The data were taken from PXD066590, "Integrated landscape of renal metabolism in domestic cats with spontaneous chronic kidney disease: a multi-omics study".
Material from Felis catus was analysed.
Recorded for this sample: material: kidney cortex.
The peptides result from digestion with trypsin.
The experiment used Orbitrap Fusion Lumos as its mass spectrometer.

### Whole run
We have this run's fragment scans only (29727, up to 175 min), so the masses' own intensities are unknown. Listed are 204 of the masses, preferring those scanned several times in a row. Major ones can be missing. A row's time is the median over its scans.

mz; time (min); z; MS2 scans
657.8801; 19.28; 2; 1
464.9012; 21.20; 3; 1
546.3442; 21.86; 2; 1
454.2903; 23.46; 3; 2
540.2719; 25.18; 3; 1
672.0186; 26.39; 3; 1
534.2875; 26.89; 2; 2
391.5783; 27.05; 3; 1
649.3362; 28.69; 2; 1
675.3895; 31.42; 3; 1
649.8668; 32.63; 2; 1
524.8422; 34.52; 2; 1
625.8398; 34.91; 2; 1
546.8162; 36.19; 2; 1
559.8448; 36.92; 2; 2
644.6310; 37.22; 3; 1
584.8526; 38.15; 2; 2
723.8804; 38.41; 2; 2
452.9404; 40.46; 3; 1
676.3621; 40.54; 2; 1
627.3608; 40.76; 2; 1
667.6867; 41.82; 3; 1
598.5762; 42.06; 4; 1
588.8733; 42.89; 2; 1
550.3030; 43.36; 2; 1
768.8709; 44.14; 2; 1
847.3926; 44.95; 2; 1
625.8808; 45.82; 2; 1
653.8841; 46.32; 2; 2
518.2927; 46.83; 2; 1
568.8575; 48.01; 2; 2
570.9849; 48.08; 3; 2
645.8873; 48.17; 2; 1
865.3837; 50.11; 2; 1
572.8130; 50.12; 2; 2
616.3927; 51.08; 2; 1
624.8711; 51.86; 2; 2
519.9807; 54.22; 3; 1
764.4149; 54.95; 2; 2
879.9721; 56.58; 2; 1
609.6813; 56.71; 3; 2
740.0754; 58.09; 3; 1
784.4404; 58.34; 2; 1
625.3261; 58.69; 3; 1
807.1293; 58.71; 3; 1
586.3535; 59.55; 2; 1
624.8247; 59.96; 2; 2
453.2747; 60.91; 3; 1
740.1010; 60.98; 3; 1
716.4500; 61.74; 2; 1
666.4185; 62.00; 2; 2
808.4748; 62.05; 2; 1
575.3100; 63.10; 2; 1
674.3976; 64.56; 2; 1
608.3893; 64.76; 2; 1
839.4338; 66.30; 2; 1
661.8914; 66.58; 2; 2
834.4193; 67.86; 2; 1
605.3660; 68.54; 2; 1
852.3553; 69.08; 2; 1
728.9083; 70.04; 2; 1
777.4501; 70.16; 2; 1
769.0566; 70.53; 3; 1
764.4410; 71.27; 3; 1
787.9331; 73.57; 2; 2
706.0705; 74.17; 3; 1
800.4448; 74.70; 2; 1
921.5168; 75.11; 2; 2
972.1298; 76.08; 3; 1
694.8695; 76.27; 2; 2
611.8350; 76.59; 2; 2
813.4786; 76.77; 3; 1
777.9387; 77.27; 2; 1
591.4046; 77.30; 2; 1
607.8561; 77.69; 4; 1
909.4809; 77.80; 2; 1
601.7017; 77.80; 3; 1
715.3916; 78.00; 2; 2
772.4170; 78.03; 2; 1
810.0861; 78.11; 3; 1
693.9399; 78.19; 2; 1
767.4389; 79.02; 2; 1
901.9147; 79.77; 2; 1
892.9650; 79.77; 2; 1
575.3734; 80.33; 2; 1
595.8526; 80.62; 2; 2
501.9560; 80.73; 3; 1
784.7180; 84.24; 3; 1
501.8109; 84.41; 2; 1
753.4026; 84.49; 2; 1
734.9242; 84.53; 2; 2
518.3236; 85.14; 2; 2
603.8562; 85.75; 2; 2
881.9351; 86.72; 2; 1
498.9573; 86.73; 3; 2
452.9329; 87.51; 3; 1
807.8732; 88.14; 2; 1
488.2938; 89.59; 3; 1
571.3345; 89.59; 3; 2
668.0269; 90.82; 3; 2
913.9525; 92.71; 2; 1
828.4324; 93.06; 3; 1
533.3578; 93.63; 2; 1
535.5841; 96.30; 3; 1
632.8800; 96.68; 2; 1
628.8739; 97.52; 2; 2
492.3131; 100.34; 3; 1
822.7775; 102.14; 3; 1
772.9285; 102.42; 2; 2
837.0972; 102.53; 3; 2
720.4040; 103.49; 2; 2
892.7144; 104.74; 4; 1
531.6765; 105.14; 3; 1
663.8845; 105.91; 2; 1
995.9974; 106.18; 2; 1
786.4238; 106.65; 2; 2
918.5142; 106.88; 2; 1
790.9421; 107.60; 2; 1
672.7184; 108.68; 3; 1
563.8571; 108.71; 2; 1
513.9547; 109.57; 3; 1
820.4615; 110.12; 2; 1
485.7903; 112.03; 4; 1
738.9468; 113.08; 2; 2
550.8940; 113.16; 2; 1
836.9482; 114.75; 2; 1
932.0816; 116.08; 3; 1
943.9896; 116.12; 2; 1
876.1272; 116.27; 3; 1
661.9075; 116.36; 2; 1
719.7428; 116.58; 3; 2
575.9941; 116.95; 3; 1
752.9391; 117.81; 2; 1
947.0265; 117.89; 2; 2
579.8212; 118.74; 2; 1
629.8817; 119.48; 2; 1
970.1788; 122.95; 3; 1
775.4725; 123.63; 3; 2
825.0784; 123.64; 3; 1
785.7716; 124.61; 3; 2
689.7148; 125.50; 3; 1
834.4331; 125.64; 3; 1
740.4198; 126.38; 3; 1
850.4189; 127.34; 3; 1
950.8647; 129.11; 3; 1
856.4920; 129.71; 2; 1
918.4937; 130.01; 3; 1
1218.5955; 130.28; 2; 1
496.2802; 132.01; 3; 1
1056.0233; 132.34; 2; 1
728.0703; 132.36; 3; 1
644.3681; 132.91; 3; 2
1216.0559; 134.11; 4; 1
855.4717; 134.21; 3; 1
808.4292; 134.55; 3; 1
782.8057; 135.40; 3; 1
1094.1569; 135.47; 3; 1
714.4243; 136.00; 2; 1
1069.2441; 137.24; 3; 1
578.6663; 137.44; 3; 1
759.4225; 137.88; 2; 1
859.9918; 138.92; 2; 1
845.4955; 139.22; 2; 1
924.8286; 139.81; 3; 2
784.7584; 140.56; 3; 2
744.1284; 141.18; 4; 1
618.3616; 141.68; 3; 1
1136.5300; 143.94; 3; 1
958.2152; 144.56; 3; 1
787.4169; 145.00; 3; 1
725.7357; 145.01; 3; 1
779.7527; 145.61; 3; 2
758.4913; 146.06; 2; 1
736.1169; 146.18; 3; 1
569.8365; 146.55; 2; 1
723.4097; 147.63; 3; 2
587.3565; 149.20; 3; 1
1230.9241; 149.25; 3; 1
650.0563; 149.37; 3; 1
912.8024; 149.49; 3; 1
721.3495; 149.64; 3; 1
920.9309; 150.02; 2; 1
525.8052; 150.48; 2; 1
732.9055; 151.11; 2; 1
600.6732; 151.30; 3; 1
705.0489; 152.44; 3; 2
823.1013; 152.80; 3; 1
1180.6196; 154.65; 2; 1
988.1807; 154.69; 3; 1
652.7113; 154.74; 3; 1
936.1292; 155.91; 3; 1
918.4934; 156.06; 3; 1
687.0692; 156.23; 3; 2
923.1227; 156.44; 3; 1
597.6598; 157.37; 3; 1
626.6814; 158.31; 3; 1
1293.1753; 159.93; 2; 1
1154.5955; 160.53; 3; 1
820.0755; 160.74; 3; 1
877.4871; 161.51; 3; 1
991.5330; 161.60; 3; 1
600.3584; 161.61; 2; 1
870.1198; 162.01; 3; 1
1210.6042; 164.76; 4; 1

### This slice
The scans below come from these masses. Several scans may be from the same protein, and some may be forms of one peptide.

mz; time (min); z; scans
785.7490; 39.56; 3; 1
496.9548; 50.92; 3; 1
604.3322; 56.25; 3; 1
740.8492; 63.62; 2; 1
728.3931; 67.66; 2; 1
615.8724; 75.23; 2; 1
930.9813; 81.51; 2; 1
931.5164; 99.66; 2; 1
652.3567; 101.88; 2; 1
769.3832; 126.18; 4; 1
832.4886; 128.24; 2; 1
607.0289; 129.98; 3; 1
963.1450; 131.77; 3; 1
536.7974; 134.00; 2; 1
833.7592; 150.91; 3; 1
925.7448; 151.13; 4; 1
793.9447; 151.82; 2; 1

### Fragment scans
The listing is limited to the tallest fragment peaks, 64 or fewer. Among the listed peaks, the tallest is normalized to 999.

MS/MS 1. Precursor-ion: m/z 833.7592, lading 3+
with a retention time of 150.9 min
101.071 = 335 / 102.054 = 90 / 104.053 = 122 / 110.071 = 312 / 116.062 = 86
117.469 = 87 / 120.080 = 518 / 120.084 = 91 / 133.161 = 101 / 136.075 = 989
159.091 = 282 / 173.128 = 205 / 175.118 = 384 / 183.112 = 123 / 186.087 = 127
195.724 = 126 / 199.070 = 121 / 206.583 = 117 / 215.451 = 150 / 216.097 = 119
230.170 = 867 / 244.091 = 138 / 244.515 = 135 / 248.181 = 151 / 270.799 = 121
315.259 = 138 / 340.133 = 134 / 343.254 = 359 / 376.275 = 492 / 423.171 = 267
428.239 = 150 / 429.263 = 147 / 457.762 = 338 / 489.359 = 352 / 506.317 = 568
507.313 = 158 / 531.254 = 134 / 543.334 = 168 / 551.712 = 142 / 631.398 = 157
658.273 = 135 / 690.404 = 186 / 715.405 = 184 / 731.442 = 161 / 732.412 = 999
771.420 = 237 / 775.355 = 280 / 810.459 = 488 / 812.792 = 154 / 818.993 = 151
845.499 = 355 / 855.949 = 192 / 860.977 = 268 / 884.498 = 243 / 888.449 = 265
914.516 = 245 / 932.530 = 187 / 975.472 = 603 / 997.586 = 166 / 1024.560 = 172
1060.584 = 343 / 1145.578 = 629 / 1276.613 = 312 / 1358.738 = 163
Candidate: (tmt)-LYPELSQYMGLSLNEEEVR
Reliability: 99%
Annotation:
101.071 → immonium Q
102.054 → immonium E
104.053 → immonium M
136.075 → immonium Y
175.118 → y1
216.097 → int(SQ)
230.170 → intact tag
244.091 → int(NE)
315.259 → a1
343.254 → b1
423.171 → int(QYM)
506.317 → b2
732.412 → b4
775.355 → y6
845.499 → b5
888.449 → y7
914.516 → b6-H2O
932.530 → b6
975.472 → y8
1060.584 → b7
1145.578 → y10
1276.613 → y11

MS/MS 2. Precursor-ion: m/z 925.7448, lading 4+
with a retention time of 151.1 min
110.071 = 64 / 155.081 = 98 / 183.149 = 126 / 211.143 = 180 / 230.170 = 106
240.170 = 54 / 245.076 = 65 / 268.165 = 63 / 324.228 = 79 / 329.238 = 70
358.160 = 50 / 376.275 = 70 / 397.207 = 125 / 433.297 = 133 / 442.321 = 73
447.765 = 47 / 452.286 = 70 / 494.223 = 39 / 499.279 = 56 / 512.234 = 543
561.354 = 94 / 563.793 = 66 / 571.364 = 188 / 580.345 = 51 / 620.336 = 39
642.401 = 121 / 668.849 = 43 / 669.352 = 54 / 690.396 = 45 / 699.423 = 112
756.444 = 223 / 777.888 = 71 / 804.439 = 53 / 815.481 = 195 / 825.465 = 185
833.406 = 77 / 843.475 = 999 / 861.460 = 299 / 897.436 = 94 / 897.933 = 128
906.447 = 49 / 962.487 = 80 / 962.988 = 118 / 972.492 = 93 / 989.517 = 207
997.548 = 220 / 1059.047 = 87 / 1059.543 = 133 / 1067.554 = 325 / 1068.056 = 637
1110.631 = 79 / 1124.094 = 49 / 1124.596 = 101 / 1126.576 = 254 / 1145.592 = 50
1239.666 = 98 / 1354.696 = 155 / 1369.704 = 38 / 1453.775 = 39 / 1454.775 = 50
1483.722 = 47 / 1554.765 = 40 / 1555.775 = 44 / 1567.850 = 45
Candidate: (tmt)-VLEAGGSPGLEDVLPLLQQADELHQGNEQGK(tmt)
Reliability: 99%
Annotation:
110.071 → immonium H
155.081 → int(PG)
183.149 → int(LP-CO)
211.143 → int(LP)
230.170 → intact tag
245.076 → int(ED)
268.165 → int(PGL)
324.228 → int(LPL)
329.238 → b1
358.160 → int(LED)
376.275 → y1
397.207 → int(PGLE)
433.297 → y2
442.321 → b2
452.286 → int(PLLQ)
512.234 → int(PGLED)
561.354 → y3
563.793 → y8++
571.364 → b3
580.345 → int(PLLQQ)
620.336 → y9++
642.401 → b4
690.396 → y4
699.423 → b5
756.444 → b6
777.888 → y12++
804.439 → y5
815.481 → a7
825.465 → b7-H2O
833.406 → y13-NH3++
843.475 → b7
861.460 → y6
897.436 → y14-NH3++
897.933 → y14-NH3++ M+1
962.487 → y15++
962.988 → y15++ M+1
972.492 → y7-NH3
989.517 → y7
997.548 → b9
1059.047 → y17-NH3++
1059.543 → y17-NH3++ M+1
1067.554 → y17++
1068.056 → y17++ M+1
1110.631 → b10
1124.094 → y18++
1124.596 → y18++ M+1
1126.576 → y8
1239.666 → b11
1354.696 → b12
1453.775 → b13
1454.775 → b13 M+1
1483.722 → y11
1554.765 → y12
1555.775 → y12 M+1

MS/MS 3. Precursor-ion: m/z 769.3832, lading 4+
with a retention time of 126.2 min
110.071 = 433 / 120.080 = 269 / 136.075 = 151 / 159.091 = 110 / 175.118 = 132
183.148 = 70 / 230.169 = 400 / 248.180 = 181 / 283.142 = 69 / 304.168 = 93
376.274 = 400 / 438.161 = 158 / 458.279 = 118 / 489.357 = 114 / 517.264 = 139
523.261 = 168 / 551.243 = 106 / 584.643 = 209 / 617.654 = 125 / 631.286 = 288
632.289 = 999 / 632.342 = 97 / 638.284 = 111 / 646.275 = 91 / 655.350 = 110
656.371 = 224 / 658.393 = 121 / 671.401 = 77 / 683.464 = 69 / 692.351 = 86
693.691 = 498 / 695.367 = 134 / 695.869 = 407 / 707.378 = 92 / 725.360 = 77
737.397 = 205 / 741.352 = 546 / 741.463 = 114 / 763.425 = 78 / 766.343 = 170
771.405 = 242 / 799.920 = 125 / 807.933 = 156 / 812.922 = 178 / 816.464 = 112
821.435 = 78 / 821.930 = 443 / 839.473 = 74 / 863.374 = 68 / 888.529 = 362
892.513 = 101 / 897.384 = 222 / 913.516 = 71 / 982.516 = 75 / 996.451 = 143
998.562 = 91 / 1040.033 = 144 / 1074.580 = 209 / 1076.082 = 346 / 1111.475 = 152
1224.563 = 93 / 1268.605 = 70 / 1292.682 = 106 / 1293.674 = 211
Candidate: (tmt)-IDSLLENDRQQTHALDVMQDSFNR
Reliability: 99%
Annotation:
110.071 → immonium H
120.080 → immonium F
175.118 → y1
230.169 → intact tag
458.279 → b2
523.261 → y4
617.654 → b14+++
638.284 → y5
655.350 → b15+++
658.393 → b4
693.691 → b16+++
707.378 → b10++
766.343 → y6
771.405 → b11++
812.922 → b12-H2O++
821.930 → b12++
897.384 → y7
982.516 → b15++
996.451 → y8
1040.033 → b16++
1111.475 → y9
1224.563 → y10

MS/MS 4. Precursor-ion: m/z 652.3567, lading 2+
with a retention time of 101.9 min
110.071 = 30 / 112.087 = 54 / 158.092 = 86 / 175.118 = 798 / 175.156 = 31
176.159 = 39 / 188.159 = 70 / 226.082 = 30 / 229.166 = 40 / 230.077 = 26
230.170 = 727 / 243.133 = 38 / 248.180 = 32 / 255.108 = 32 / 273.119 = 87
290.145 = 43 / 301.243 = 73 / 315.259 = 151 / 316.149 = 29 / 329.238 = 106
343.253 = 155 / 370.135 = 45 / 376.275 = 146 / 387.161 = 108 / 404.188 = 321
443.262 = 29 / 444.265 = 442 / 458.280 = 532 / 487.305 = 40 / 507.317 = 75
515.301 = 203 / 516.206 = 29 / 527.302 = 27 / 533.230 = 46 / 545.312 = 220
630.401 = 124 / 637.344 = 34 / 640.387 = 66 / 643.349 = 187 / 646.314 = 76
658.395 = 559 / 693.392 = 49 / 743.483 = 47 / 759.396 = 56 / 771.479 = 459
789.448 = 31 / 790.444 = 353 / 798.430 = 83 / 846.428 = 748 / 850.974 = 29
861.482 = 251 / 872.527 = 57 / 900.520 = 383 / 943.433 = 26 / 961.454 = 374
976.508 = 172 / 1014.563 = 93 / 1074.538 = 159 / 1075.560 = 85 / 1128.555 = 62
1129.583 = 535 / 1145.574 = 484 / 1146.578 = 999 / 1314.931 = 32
Relative to scan 3, this peptide measures about 1770.80 Da lighter. Recurring here: that scan's b2, b4 and y1.
Candidate: (tmt)-IDSLLENDR
Reliability: 99%
Annotation:
112.087 → immonium R-NH3
158.092 → y1-NH3
175.118 → y1
230.077 → int(ND)
230.170 → intact tag
243.133 → int(LE)
273.119 → y2-NH3
290.145 → y2
315.259 → a1
316.149 → int(DSL)
343.253 → b1
387.161 → y3-NH3
404.188 → y3
458.280 → b2
516.206 → y4-NH3
527.302 → b3-H2O
533.230 → y4
545.312 → b3
630.401 → a4
640.387 → b4-H2O
643.349 → parent-H2O++
646.314 → y5
658.395 → b4
743.483 → a5
759.396 → y6
771.479 → b5
846.428 → y7
872.527 → a6
900.520 → b6
961.454 → y8
1014.563 → b7
1129.583 → b8
Another precursor seems to contribute: (tmt)-VDAPWMK(tmt)/2 at m/z 652.88, with y1 376.275, b2 444.265, y2 507.317, b3 515.301, y3 693.392, y4 790.444, b5 798.430, y5 861.482, y6 976.508

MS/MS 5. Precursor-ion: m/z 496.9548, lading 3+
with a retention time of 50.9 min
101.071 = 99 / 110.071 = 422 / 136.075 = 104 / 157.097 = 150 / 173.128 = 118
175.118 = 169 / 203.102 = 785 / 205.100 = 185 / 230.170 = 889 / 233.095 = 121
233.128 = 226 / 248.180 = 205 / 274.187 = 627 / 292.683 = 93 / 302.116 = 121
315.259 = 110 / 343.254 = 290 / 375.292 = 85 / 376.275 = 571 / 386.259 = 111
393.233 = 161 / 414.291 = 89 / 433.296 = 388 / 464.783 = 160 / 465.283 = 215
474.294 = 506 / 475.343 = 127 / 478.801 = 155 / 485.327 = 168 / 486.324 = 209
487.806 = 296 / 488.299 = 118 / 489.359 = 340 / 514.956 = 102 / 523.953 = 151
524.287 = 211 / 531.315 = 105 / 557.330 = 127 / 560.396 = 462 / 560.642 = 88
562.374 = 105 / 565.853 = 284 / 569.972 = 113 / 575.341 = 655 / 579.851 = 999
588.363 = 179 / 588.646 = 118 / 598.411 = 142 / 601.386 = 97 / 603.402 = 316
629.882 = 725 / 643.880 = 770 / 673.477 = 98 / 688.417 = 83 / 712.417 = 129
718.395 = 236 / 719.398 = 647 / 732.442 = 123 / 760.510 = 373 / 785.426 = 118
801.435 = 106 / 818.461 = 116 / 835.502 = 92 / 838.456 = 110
Candidate: (tmt)-LMTPEK(tmt)QPS
Reliability: 99%
Annotation:
101.071 → immonium Q
203.102 → y2
230.170 → intact tag
315.259 → a1
343.254 → b1
474.294 → b2
557.330 → b3-H2O
575.341 → b3
579.851 → b6++
643.880 → b7++
688.417 → y4
712.417 → int(PEK(tmt)Q)
801.435 → b5

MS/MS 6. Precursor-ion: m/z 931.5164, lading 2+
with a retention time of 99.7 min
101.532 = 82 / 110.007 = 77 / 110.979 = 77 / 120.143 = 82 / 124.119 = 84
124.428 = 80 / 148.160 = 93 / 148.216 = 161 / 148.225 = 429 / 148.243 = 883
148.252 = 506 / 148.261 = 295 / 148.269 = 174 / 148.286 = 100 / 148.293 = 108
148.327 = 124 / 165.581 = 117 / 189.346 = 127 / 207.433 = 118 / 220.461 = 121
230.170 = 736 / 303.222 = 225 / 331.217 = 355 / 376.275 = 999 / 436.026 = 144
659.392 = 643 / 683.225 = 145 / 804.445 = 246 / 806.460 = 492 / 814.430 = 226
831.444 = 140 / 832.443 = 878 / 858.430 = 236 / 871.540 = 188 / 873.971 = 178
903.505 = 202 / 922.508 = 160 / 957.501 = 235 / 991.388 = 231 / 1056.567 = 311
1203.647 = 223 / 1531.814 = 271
Candidate: (tmt)-TPC(cam)AGAAVVFPADK(tmt)
Reliability: 90%
Annotation:
230.170 → intact tag
303.222 → a1
331.217 → b1
376.275 → y1
659.392 → y4
806.460 → y5
858.430 → b7
922.508 → parent-H2O++
957.501 → b8
1056.567 → b9
1203.647 → b10
1531.814 → y13

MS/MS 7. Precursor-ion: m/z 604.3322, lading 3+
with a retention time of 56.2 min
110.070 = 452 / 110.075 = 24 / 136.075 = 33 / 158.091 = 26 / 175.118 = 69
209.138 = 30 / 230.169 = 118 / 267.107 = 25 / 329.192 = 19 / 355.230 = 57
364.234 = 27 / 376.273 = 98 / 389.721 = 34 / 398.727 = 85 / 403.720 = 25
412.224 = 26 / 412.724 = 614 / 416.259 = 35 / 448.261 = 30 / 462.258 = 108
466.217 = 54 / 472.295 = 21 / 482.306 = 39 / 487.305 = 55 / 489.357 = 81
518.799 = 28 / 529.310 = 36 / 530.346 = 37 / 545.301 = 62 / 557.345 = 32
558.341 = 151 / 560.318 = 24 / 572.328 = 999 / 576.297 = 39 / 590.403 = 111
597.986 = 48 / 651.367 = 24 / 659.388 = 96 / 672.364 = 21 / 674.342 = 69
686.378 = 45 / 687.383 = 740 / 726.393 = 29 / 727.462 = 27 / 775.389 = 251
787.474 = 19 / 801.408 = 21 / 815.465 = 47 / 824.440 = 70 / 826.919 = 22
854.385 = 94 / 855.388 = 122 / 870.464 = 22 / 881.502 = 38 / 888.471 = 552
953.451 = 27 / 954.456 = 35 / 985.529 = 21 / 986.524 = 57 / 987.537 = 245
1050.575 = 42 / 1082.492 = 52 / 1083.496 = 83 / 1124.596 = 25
Candidate: (tmt)-SLGAEHVLTEEQLR
Reliability: 99%
Annotation:
110.070 → immonium H
158.091 → y1-NH3
175.118 → y1
230.169 → intact tag
267.107 → int(EH)
403.720 → b6-H2O++
412.724 → b6++
416.259 → y3
462.258 → b7++
487.305 → b3
518.799 → b8++
530.346 → a4
545.301 → y4
558.341 → b4
560.318 → b9-H2O++
659.388 → a5
674.342 → y5
687.383 → b5
775.389 → y6
824.440 → b6
870.464 → y7-H2O
888.471 → y7
987.537 → y8
1124.596 → y9
Another precursor seems to contribute: (tmt)-MTNYDVEHTIK(tmt)/3 at m/z 603.66, with y1 376.273, y2 489.357, b3 576.297, y3 590.403, y4 727.462, b5 854.385, b6 953.451, b7 1082.492

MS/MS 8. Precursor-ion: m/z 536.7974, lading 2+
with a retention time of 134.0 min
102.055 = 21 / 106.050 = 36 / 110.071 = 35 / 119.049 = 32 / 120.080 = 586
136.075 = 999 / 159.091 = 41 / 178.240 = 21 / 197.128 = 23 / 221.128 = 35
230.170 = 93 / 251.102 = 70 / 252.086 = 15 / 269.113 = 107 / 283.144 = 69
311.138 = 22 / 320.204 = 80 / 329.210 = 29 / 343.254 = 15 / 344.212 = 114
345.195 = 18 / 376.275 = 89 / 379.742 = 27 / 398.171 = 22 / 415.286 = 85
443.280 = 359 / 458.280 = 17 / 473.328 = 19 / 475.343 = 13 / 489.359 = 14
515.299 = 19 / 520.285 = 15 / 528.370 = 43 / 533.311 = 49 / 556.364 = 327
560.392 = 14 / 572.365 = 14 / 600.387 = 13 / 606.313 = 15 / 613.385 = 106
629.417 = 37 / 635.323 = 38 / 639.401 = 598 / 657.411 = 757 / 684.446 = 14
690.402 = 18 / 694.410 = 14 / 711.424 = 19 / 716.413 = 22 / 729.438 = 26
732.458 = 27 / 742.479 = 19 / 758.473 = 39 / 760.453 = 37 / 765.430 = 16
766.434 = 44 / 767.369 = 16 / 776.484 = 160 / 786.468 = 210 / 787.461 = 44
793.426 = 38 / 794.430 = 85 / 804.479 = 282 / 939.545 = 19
Candidate: (tmt)-NVLTFYS
Reliability: 99%
Annotation:
106.050 → y1
120.080 → immonium F
136.075 → immonium Y
230.170 → intact tag
251.102 → y2-H2O
269.113 → y2
283.144 → int(FY-CO)
311.138 → int(FY)
344.212 → b1
398.171 → y3-H2O
415.286 → a2
443.280 → b2
528.370 → a3
556.364 → b3
629.417 → a4
639.401 → b4-H2O
657.411 → b4
776.484 → a5
786.468 → b5-H2O
787.461 → b5-NH3
804.479 → b5

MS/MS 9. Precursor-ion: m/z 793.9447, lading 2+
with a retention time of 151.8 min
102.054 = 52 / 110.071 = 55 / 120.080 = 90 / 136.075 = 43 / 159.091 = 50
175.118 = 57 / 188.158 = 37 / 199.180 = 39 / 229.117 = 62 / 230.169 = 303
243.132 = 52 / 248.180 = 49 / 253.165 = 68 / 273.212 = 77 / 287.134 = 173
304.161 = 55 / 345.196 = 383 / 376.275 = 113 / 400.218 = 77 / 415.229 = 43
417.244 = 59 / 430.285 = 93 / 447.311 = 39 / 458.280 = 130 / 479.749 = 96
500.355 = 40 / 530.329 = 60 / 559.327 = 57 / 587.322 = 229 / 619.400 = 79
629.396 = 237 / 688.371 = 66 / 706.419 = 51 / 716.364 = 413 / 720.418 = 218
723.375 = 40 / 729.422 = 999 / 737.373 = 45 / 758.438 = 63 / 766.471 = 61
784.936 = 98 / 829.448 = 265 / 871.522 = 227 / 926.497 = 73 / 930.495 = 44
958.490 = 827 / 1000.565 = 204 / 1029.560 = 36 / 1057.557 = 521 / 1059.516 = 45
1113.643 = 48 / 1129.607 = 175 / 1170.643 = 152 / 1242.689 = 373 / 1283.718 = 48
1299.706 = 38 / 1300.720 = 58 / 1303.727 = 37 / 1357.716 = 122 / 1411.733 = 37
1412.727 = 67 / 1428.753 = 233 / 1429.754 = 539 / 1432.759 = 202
Candidate: (tmt)-DLEELEVILRE
Reliability: 99%
Annotation:
102.054 → immonium E
229.117 → int(EV)
230.169 → intact tag
243.132 → int(LE)
287.134 → y2-NH3
304.161 → y2
345.196 → b1
400.218 → y3-NH3
417.244 → y3
430.285 → a2
458.280 → b2
530.329 → y4
559.327 → a3
587.322 → b3
629.396 → y5
688.371 → a4
716.364 → b4
720.418 → b10++
758.438 → y6
784.936 → parent-H2O++
829.448 → b5
871.522 → y7
930.495 → a6
958.490 → b6
1000.565 → y8
1029.560 → a7
1057.557 → b7
1129.607 → y9
1170.643 → b8
1242.689 → y10
1283.718 → b9

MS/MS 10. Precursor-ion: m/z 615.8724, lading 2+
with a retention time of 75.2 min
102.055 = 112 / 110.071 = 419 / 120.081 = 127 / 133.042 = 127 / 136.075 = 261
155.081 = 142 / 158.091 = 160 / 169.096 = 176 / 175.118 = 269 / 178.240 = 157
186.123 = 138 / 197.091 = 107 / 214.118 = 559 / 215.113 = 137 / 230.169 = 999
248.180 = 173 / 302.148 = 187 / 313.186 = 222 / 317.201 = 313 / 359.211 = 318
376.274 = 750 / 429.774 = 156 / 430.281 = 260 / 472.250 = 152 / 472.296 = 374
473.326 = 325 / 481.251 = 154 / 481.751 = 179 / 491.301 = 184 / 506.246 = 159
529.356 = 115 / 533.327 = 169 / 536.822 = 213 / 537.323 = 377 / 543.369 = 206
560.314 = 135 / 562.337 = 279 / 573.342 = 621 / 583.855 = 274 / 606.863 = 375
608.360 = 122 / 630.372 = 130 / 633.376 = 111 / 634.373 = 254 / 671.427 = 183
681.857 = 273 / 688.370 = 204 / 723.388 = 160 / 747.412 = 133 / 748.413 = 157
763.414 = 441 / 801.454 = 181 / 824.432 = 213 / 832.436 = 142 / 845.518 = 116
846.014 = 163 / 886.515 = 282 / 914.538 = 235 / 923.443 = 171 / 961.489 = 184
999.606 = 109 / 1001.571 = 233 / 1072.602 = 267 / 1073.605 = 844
Candidate: (tmt)-SLLQASGLGR
Reliability: 99%
Annotation:
158.091 → y1-NH3
175.118 → y1
215.113 → y2-NH3
230.169 → intact tag
313.186 → int(LQA)
317.201 → b1
430.281 → b2
472.250 → y5-NH3
543.369 → b3
560.314 → y6
606.863 → parent-H2O++
671.427 → b4
688.370 → y7
801.454 → y8
886.515 → b7
914.538 → y9
999.606 → b8

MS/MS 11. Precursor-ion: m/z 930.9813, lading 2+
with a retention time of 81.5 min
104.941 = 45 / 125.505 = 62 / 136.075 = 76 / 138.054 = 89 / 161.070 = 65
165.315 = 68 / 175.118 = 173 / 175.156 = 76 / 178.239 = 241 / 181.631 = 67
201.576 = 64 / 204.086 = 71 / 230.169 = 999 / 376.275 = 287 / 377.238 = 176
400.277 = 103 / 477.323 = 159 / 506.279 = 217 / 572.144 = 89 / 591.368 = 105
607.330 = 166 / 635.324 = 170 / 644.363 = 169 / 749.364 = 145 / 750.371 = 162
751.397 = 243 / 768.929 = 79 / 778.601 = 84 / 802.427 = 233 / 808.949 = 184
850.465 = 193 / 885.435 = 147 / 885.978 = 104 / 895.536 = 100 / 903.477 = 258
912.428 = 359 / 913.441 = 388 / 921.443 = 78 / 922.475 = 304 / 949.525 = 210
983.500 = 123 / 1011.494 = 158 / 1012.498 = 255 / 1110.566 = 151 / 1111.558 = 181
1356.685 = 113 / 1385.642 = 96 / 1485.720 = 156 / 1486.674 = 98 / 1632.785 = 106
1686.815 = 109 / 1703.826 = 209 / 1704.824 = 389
Candidate: (tmt)-FEEGGYVVC(cam)NTK(tmt)
Reliability: 99%
Annotation:
136.075 → immonium Y
230.169 → intact tag
376.275 → y1
377.238 → b1
477.323 → y2
506.279 → b2
591.368 → y3
607.330 → a3
635.324 → b3
749.364 → b5
751.397 → y4
850.465 → y5
912.428 → b6
922.475 → parent-NH3++
949.525 → y6
983.500 → a7
1011.494 → b7
1110.566 → b8

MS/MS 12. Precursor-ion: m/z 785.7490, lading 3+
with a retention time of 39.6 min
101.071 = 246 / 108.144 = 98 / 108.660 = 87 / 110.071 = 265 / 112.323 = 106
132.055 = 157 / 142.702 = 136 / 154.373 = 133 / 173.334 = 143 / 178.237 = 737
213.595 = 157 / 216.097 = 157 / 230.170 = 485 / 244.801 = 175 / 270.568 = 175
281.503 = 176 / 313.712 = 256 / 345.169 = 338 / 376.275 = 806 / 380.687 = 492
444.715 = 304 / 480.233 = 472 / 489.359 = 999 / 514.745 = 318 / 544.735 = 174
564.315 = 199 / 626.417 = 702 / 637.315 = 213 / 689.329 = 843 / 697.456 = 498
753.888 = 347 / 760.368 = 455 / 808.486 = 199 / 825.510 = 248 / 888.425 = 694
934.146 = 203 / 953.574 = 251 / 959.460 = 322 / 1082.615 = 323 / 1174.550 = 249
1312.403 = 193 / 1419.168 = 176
Candidate: (tmt)-DTQDAQASQVEQQAHLK(tmt)
Reliability: 99%
Annotation:
101.071 → immonium Q
110.071 → immonium H
216.097 → int(SQ)
230.170 → intact tag
313.712 → y3++
376.275 → y1
489.359 → y2
626.417 → y3
689.329 → b4
697.456 → y4
760.368 → b5
808.486 → y5-NH3
825.510 → y5
888.425 → b6
953.574 → y6
959.460 → b7
1082.615 → y7
1174.550 → b9

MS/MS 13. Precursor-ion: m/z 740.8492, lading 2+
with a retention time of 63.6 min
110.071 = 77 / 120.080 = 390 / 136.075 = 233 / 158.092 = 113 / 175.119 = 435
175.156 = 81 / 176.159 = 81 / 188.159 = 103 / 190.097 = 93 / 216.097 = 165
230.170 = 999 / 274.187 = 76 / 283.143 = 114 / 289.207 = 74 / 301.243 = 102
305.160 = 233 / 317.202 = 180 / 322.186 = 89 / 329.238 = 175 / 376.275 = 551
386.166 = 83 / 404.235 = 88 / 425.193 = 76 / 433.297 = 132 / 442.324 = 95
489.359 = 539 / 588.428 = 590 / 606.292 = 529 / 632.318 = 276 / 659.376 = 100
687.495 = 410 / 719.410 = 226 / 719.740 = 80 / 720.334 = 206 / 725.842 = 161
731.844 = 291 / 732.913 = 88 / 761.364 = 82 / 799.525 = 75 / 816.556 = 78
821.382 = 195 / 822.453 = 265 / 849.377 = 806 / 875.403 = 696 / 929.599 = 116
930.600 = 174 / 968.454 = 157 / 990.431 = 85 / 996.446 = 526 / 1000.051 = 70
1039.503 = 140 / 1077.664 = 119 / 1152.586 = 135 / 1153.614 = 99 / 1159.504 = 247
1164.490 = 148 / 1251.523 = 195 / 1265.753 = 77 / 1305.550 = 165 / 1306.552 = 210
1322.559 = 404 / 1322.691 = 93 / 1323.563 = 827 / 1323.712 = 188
Candidate: (tmt)-SSSDNEFYFR
Reliability: 99%
Annotation:
120.080 → immonium F
136.075 → immonium Y
158.092 → y1-NH3
175.119 → y1
230.170 → intact tag
289.207 → a1
305.160 → y2-NH3
317.202 → b1
322.186 → y2
404.235 → b2
606.292 → b4
632.318 → y4
720.334 → b5
731.844 → parent-H2O++
761.364 → y5
821.382 → a6
849.377 → b6
875.403 → y6
968.454 → a7
990.431 → y7
996.446 → b7
1159.504 → b8
1164.490 → y9

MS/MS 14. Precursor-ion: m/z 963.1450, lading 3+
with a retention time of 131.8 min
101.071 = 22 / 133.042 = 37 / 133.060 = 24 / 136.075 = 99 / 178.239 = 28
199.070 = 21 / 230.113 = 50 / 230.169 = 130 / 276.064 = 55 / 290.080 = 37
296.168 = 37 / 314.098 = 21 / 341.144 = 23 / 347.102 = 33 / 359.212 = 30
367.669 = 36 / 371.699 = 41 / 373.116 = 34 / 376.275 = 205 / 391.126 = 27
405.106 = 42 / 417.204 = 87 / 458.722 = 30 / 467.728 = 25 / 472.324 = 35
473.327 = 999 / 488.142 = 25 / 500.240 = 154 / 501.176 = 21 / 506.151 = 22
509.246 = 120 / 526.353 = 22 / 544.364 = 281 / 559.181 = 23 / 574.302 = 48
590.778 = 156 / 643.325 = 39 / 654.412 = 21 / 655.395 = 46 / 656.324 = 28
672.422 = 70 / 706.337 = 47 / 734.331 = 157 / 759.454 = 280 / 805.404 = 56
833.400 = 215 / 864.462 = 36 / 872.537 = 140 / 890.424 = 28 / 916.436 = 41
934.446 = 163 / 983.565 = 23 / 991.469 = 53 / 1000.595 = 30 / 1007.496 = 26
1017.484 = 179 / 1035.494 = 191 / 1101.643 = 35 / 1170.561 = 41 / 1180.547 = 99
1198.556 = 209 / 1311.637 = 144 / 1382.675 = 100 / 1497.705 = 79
Candidate: (tmt)-ETNC(cam)VTTYLADC(cam)ETQLSQAPK(tmt)
Reliability: 99%
Annotation:
101.071 → immonium Q
133.042 → immonium C(cam)
136.075 → immonium Y
230.113 → int(TQ)
230.169 → intact tag
276.064 → int(DC(cam))
290.080 → int(C(cam)E)
347.102 → int(ADC(cam))
359.212 → b1
373.116 → int(C(cam)ET-H2O)
376.275 → y1
391.126 → int(C(cam)ET)
405.106 → int(DC(cam)E)
473.327 → y2
506.151 → int(DC(cam)ET)
526.353 → y3-H2O
544.364 → y3
574.302 → b3
654.412 → y4-H2O
655.395 → y4-NH3
672.422 → y4
706.337 → a4
734.331 → b4
759.454 → y5
805.404 → a5
833.400 → b5
872.537 → y6
916.436 → b6-H2O
934.446 → b6
983.565 → y7-NH3
1000.595 → y7
1007.496 → a7
1017.484 → b7-H2O
1035.494 → b7
1101.643 → y8
1170.561 → a8
1180.547 → b8-H2O
1198.556 → b8
1311.637 → b9
1382.675 → b10
1497.705 → b11

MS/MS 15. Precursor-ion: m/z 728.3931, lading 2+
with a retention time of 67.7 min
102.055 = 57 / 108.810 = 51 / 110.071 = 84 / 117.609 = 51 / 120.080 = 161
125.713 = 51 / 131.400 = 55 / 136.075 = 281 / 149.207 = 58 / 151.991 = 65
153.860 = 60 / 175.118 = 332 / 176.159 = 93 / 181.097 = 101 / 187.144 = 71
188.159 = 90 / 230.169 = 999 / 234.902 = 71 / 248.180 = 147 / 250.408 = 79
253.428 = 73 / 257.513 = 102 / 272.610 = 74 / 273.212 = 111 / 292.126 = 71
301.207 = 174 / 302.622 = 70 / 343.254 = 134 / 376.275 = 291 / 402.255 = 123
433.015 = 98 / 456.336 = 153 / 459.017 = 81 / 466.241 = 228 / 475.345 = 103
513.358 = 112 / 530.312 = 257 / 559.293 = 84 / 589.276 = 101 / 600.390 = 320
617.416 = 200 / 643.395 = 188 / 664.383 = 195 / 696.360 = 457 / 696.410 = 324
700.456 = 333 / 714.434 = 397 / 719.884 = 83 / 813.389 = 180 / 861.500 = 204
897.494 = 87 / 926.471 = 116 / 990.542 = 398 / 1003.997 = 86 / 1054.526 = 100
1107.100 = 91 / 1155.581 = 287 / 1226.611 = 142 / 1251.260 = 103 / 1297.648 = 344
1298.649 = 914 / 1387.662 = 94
Candidate: (tmt)-ATQLAFEYQR
Reliability: 99%
Annotation:
102.055 → immonium E
120.080 → immonium F
136.075 → immonium Y
175.118 → y1
230.169 → intact tag
273.212 → a1
301.207 → b1
402.255 → b2
466.241 → y3
530.312 → b3
643.395 → b4
714.434 → b5
719.884 → parent-NH3++
813.389 → y6
861.500 → b6
926.471 → y7
990.542 → b7
1054.526 → y8
1155.581 → y9

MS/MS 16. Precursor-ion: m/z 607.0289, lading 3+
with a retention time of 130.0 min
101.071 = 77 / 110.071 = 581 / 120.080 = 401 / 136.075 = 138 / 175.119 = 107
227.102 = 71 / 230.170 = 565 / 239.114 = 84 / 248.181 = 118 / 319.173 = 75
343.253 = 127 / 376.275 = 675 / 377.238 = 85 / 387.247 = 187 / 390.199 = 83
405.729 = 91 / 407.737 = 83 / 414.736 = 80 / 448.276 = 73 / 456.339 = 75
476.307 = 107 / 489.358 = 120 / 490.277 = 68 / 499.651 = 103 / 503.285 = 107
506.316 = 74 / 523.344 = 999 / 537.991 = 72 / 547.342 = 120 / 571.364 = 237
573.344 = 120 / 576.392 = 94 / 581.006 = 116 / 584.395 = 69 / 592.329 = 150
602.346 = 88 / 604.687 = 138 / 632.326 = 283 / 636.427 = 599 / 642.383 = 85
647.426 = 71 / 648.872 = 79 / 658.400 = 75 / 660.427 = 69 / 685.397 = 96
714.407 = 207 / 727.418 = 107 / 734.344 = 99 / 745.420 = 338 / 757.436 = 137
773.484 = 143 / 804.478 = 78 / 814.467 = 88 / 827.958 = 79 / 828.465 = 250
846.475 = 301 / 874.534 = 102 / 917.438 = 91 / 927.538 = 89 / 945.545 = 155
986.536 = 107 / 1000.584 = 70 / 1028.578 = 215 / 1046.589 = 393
Candidate: (tmt)-LLDSSTVTHLFK(tmt)
Reliability: 99%
Annotation:
110.071 → immonium H
120.080 → immonium F
230.170 → intact tag
239.114 → int(TH)
343.253 → b1
376.275 → y1
387.247 → y4++
456.339 → b2
506.316 → y2-NH3
523.344 → y2
571.364 → b3
592.329 → b9++
636.427 → y3
648.872 → b10++
658.400 → b4
727.418 → b5-H2O
773.484 → y4
828.465 → b6-H2O
846.475 → b6
874.534 → y5
927.538 → b7-H2O
945.545 → b7
1028.578 → b8-H2O
1046.589 → b8

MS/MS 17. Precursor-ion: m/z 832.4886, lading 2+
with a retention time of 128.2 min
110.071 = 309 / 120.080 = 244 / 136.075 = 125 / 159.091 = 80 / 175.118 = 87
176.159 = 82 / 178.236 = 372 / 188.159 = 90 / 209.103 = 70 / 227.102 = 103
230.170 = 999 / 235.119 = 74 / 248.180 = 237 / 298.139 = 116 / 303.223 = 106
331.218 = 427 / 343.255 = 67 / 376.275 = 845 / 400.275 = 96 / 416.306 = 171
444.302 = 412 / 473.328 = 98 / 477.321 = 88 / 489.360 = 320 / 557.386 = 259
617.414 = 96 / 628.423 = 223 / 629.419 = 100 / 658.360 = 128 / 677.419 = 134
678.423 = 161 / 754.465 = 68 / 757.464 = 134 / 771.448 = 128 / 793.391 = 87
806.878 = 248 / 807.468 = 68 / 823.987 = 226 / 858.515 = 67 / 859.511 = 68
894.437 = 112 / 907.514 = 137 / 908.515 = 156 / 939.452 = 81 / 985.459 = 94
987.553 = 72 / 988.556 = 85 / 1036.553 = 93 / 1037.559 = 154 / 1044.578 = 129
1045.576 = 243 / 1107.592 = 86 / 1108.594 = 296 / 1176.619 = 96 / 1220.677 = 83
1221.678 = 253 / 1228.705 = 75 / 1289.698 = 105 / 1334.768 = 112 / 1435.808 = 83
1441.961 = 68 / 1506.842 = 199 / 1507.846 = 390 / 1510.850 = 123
Candidate: (tmt)-TILAETEGMLK(tmt)
Reliability: 99%
Annotation:
230.170 → intact tag
303.223 → a1
331.218 → b1
376.275 → y1
416.306 → a2
444.302 → b2
489.360 → y2
557.386 → b3
628.423 → b4
677.419 → y4
757.464 → b5
858.515 → b6
907.514 → y6
908.515 → y6 M+1
987.553 → b7
988.556 → b7 M+1
1036.553 → y7
1044.578 → b8
1107.592 → y8
1220.677 → y9

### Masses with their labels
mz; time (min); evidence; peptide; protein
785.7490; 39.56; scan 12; (tmt)-DTQDAQASQVEQQAHLK(tmt); RRBP1
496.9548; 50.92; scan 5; (tmt)-LMTPEK(tmt)QPS; FAAH
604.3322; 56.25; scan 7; (tmt)-SLGAEHVLTEEQLR; MECR
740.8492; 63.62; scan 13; (tmt)-SSSDNEFYFR; RHBG
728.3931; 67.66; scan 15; (tmt)-ATQLAFEYQR; DHTKD1
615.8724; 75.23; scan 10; (tmt)-SLLQASGLGR; SLC12A1
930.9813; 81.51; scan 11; (tmt)-FEEGGYVVC(cam)NTK(tmt); Galectin (M3WB02)
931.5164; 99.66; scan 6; (tmt)-TPC(cam)AGAAVVFPADK(tmt); AMN
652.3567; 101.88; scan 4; (tmt)-IDSLLENDR; CLU
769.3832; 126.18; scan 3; (tmt)-IDSLLENDRQQTHALDVMQDSFNR; CLU
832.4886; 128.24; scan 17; (tmt)-TILAETEGMLK(tmt); RRBP1
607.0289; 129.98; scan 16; (tmt)-LLDSSTVTHLFK(tmt); PSMA6
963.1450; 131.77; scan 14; (tmt)-ETNC(cam)VTTYLADC(cam)ETQLSQAPK(tmt); FAAH
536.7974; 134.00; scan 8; (tmt)-NVLTFYS; SLC12A1
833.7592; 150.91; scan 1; (tmt)-LYPELSQYMGLSLNEEEVR; SDCBP
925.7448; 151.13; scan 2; (tmt)-VLEAGGSPGLEDVLPLLQQADELHQGNEQGK(tmt); RMDN3
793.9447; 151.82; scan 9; (tmt)-DLEELEVILRE; RMDN3

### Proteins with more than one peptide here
- Scans 2 and 9: 2 peptides of Regulator of microtubule dynamics protein 3 (RMDN3, A0ABI7XJ25). These scans cover residues 249-279 and 483-493 of its 493 residues.
- Scans 3 and 4: 2 peptides of Clusterin (CLU, A0ABI7ZKA1). These scans cover residues 169-192 of its 458 residues.
- Scans 5 and 14: 2 peptides of fatty acid amide hydrolase (FAAH, A0ABI8A8D0). These scans cover residues 195-215 and 656-664 of its 664 residues.
- Scans 8 and 10: 2 peptides of Solute carrier family 12 member 1 (SLC12A1, A0ABI7XXG8). These scans cover residues 795-804 and 1126-1132 of its 1132 residues.
- Scans 12 and 17: 2 peptides of Ribosome receptor lysine/proline rich domain-containing protein (RRBP1, A0ABI7VW46). These scans cover residues 1038-1054 and 1197-1207 of its 1474 residues.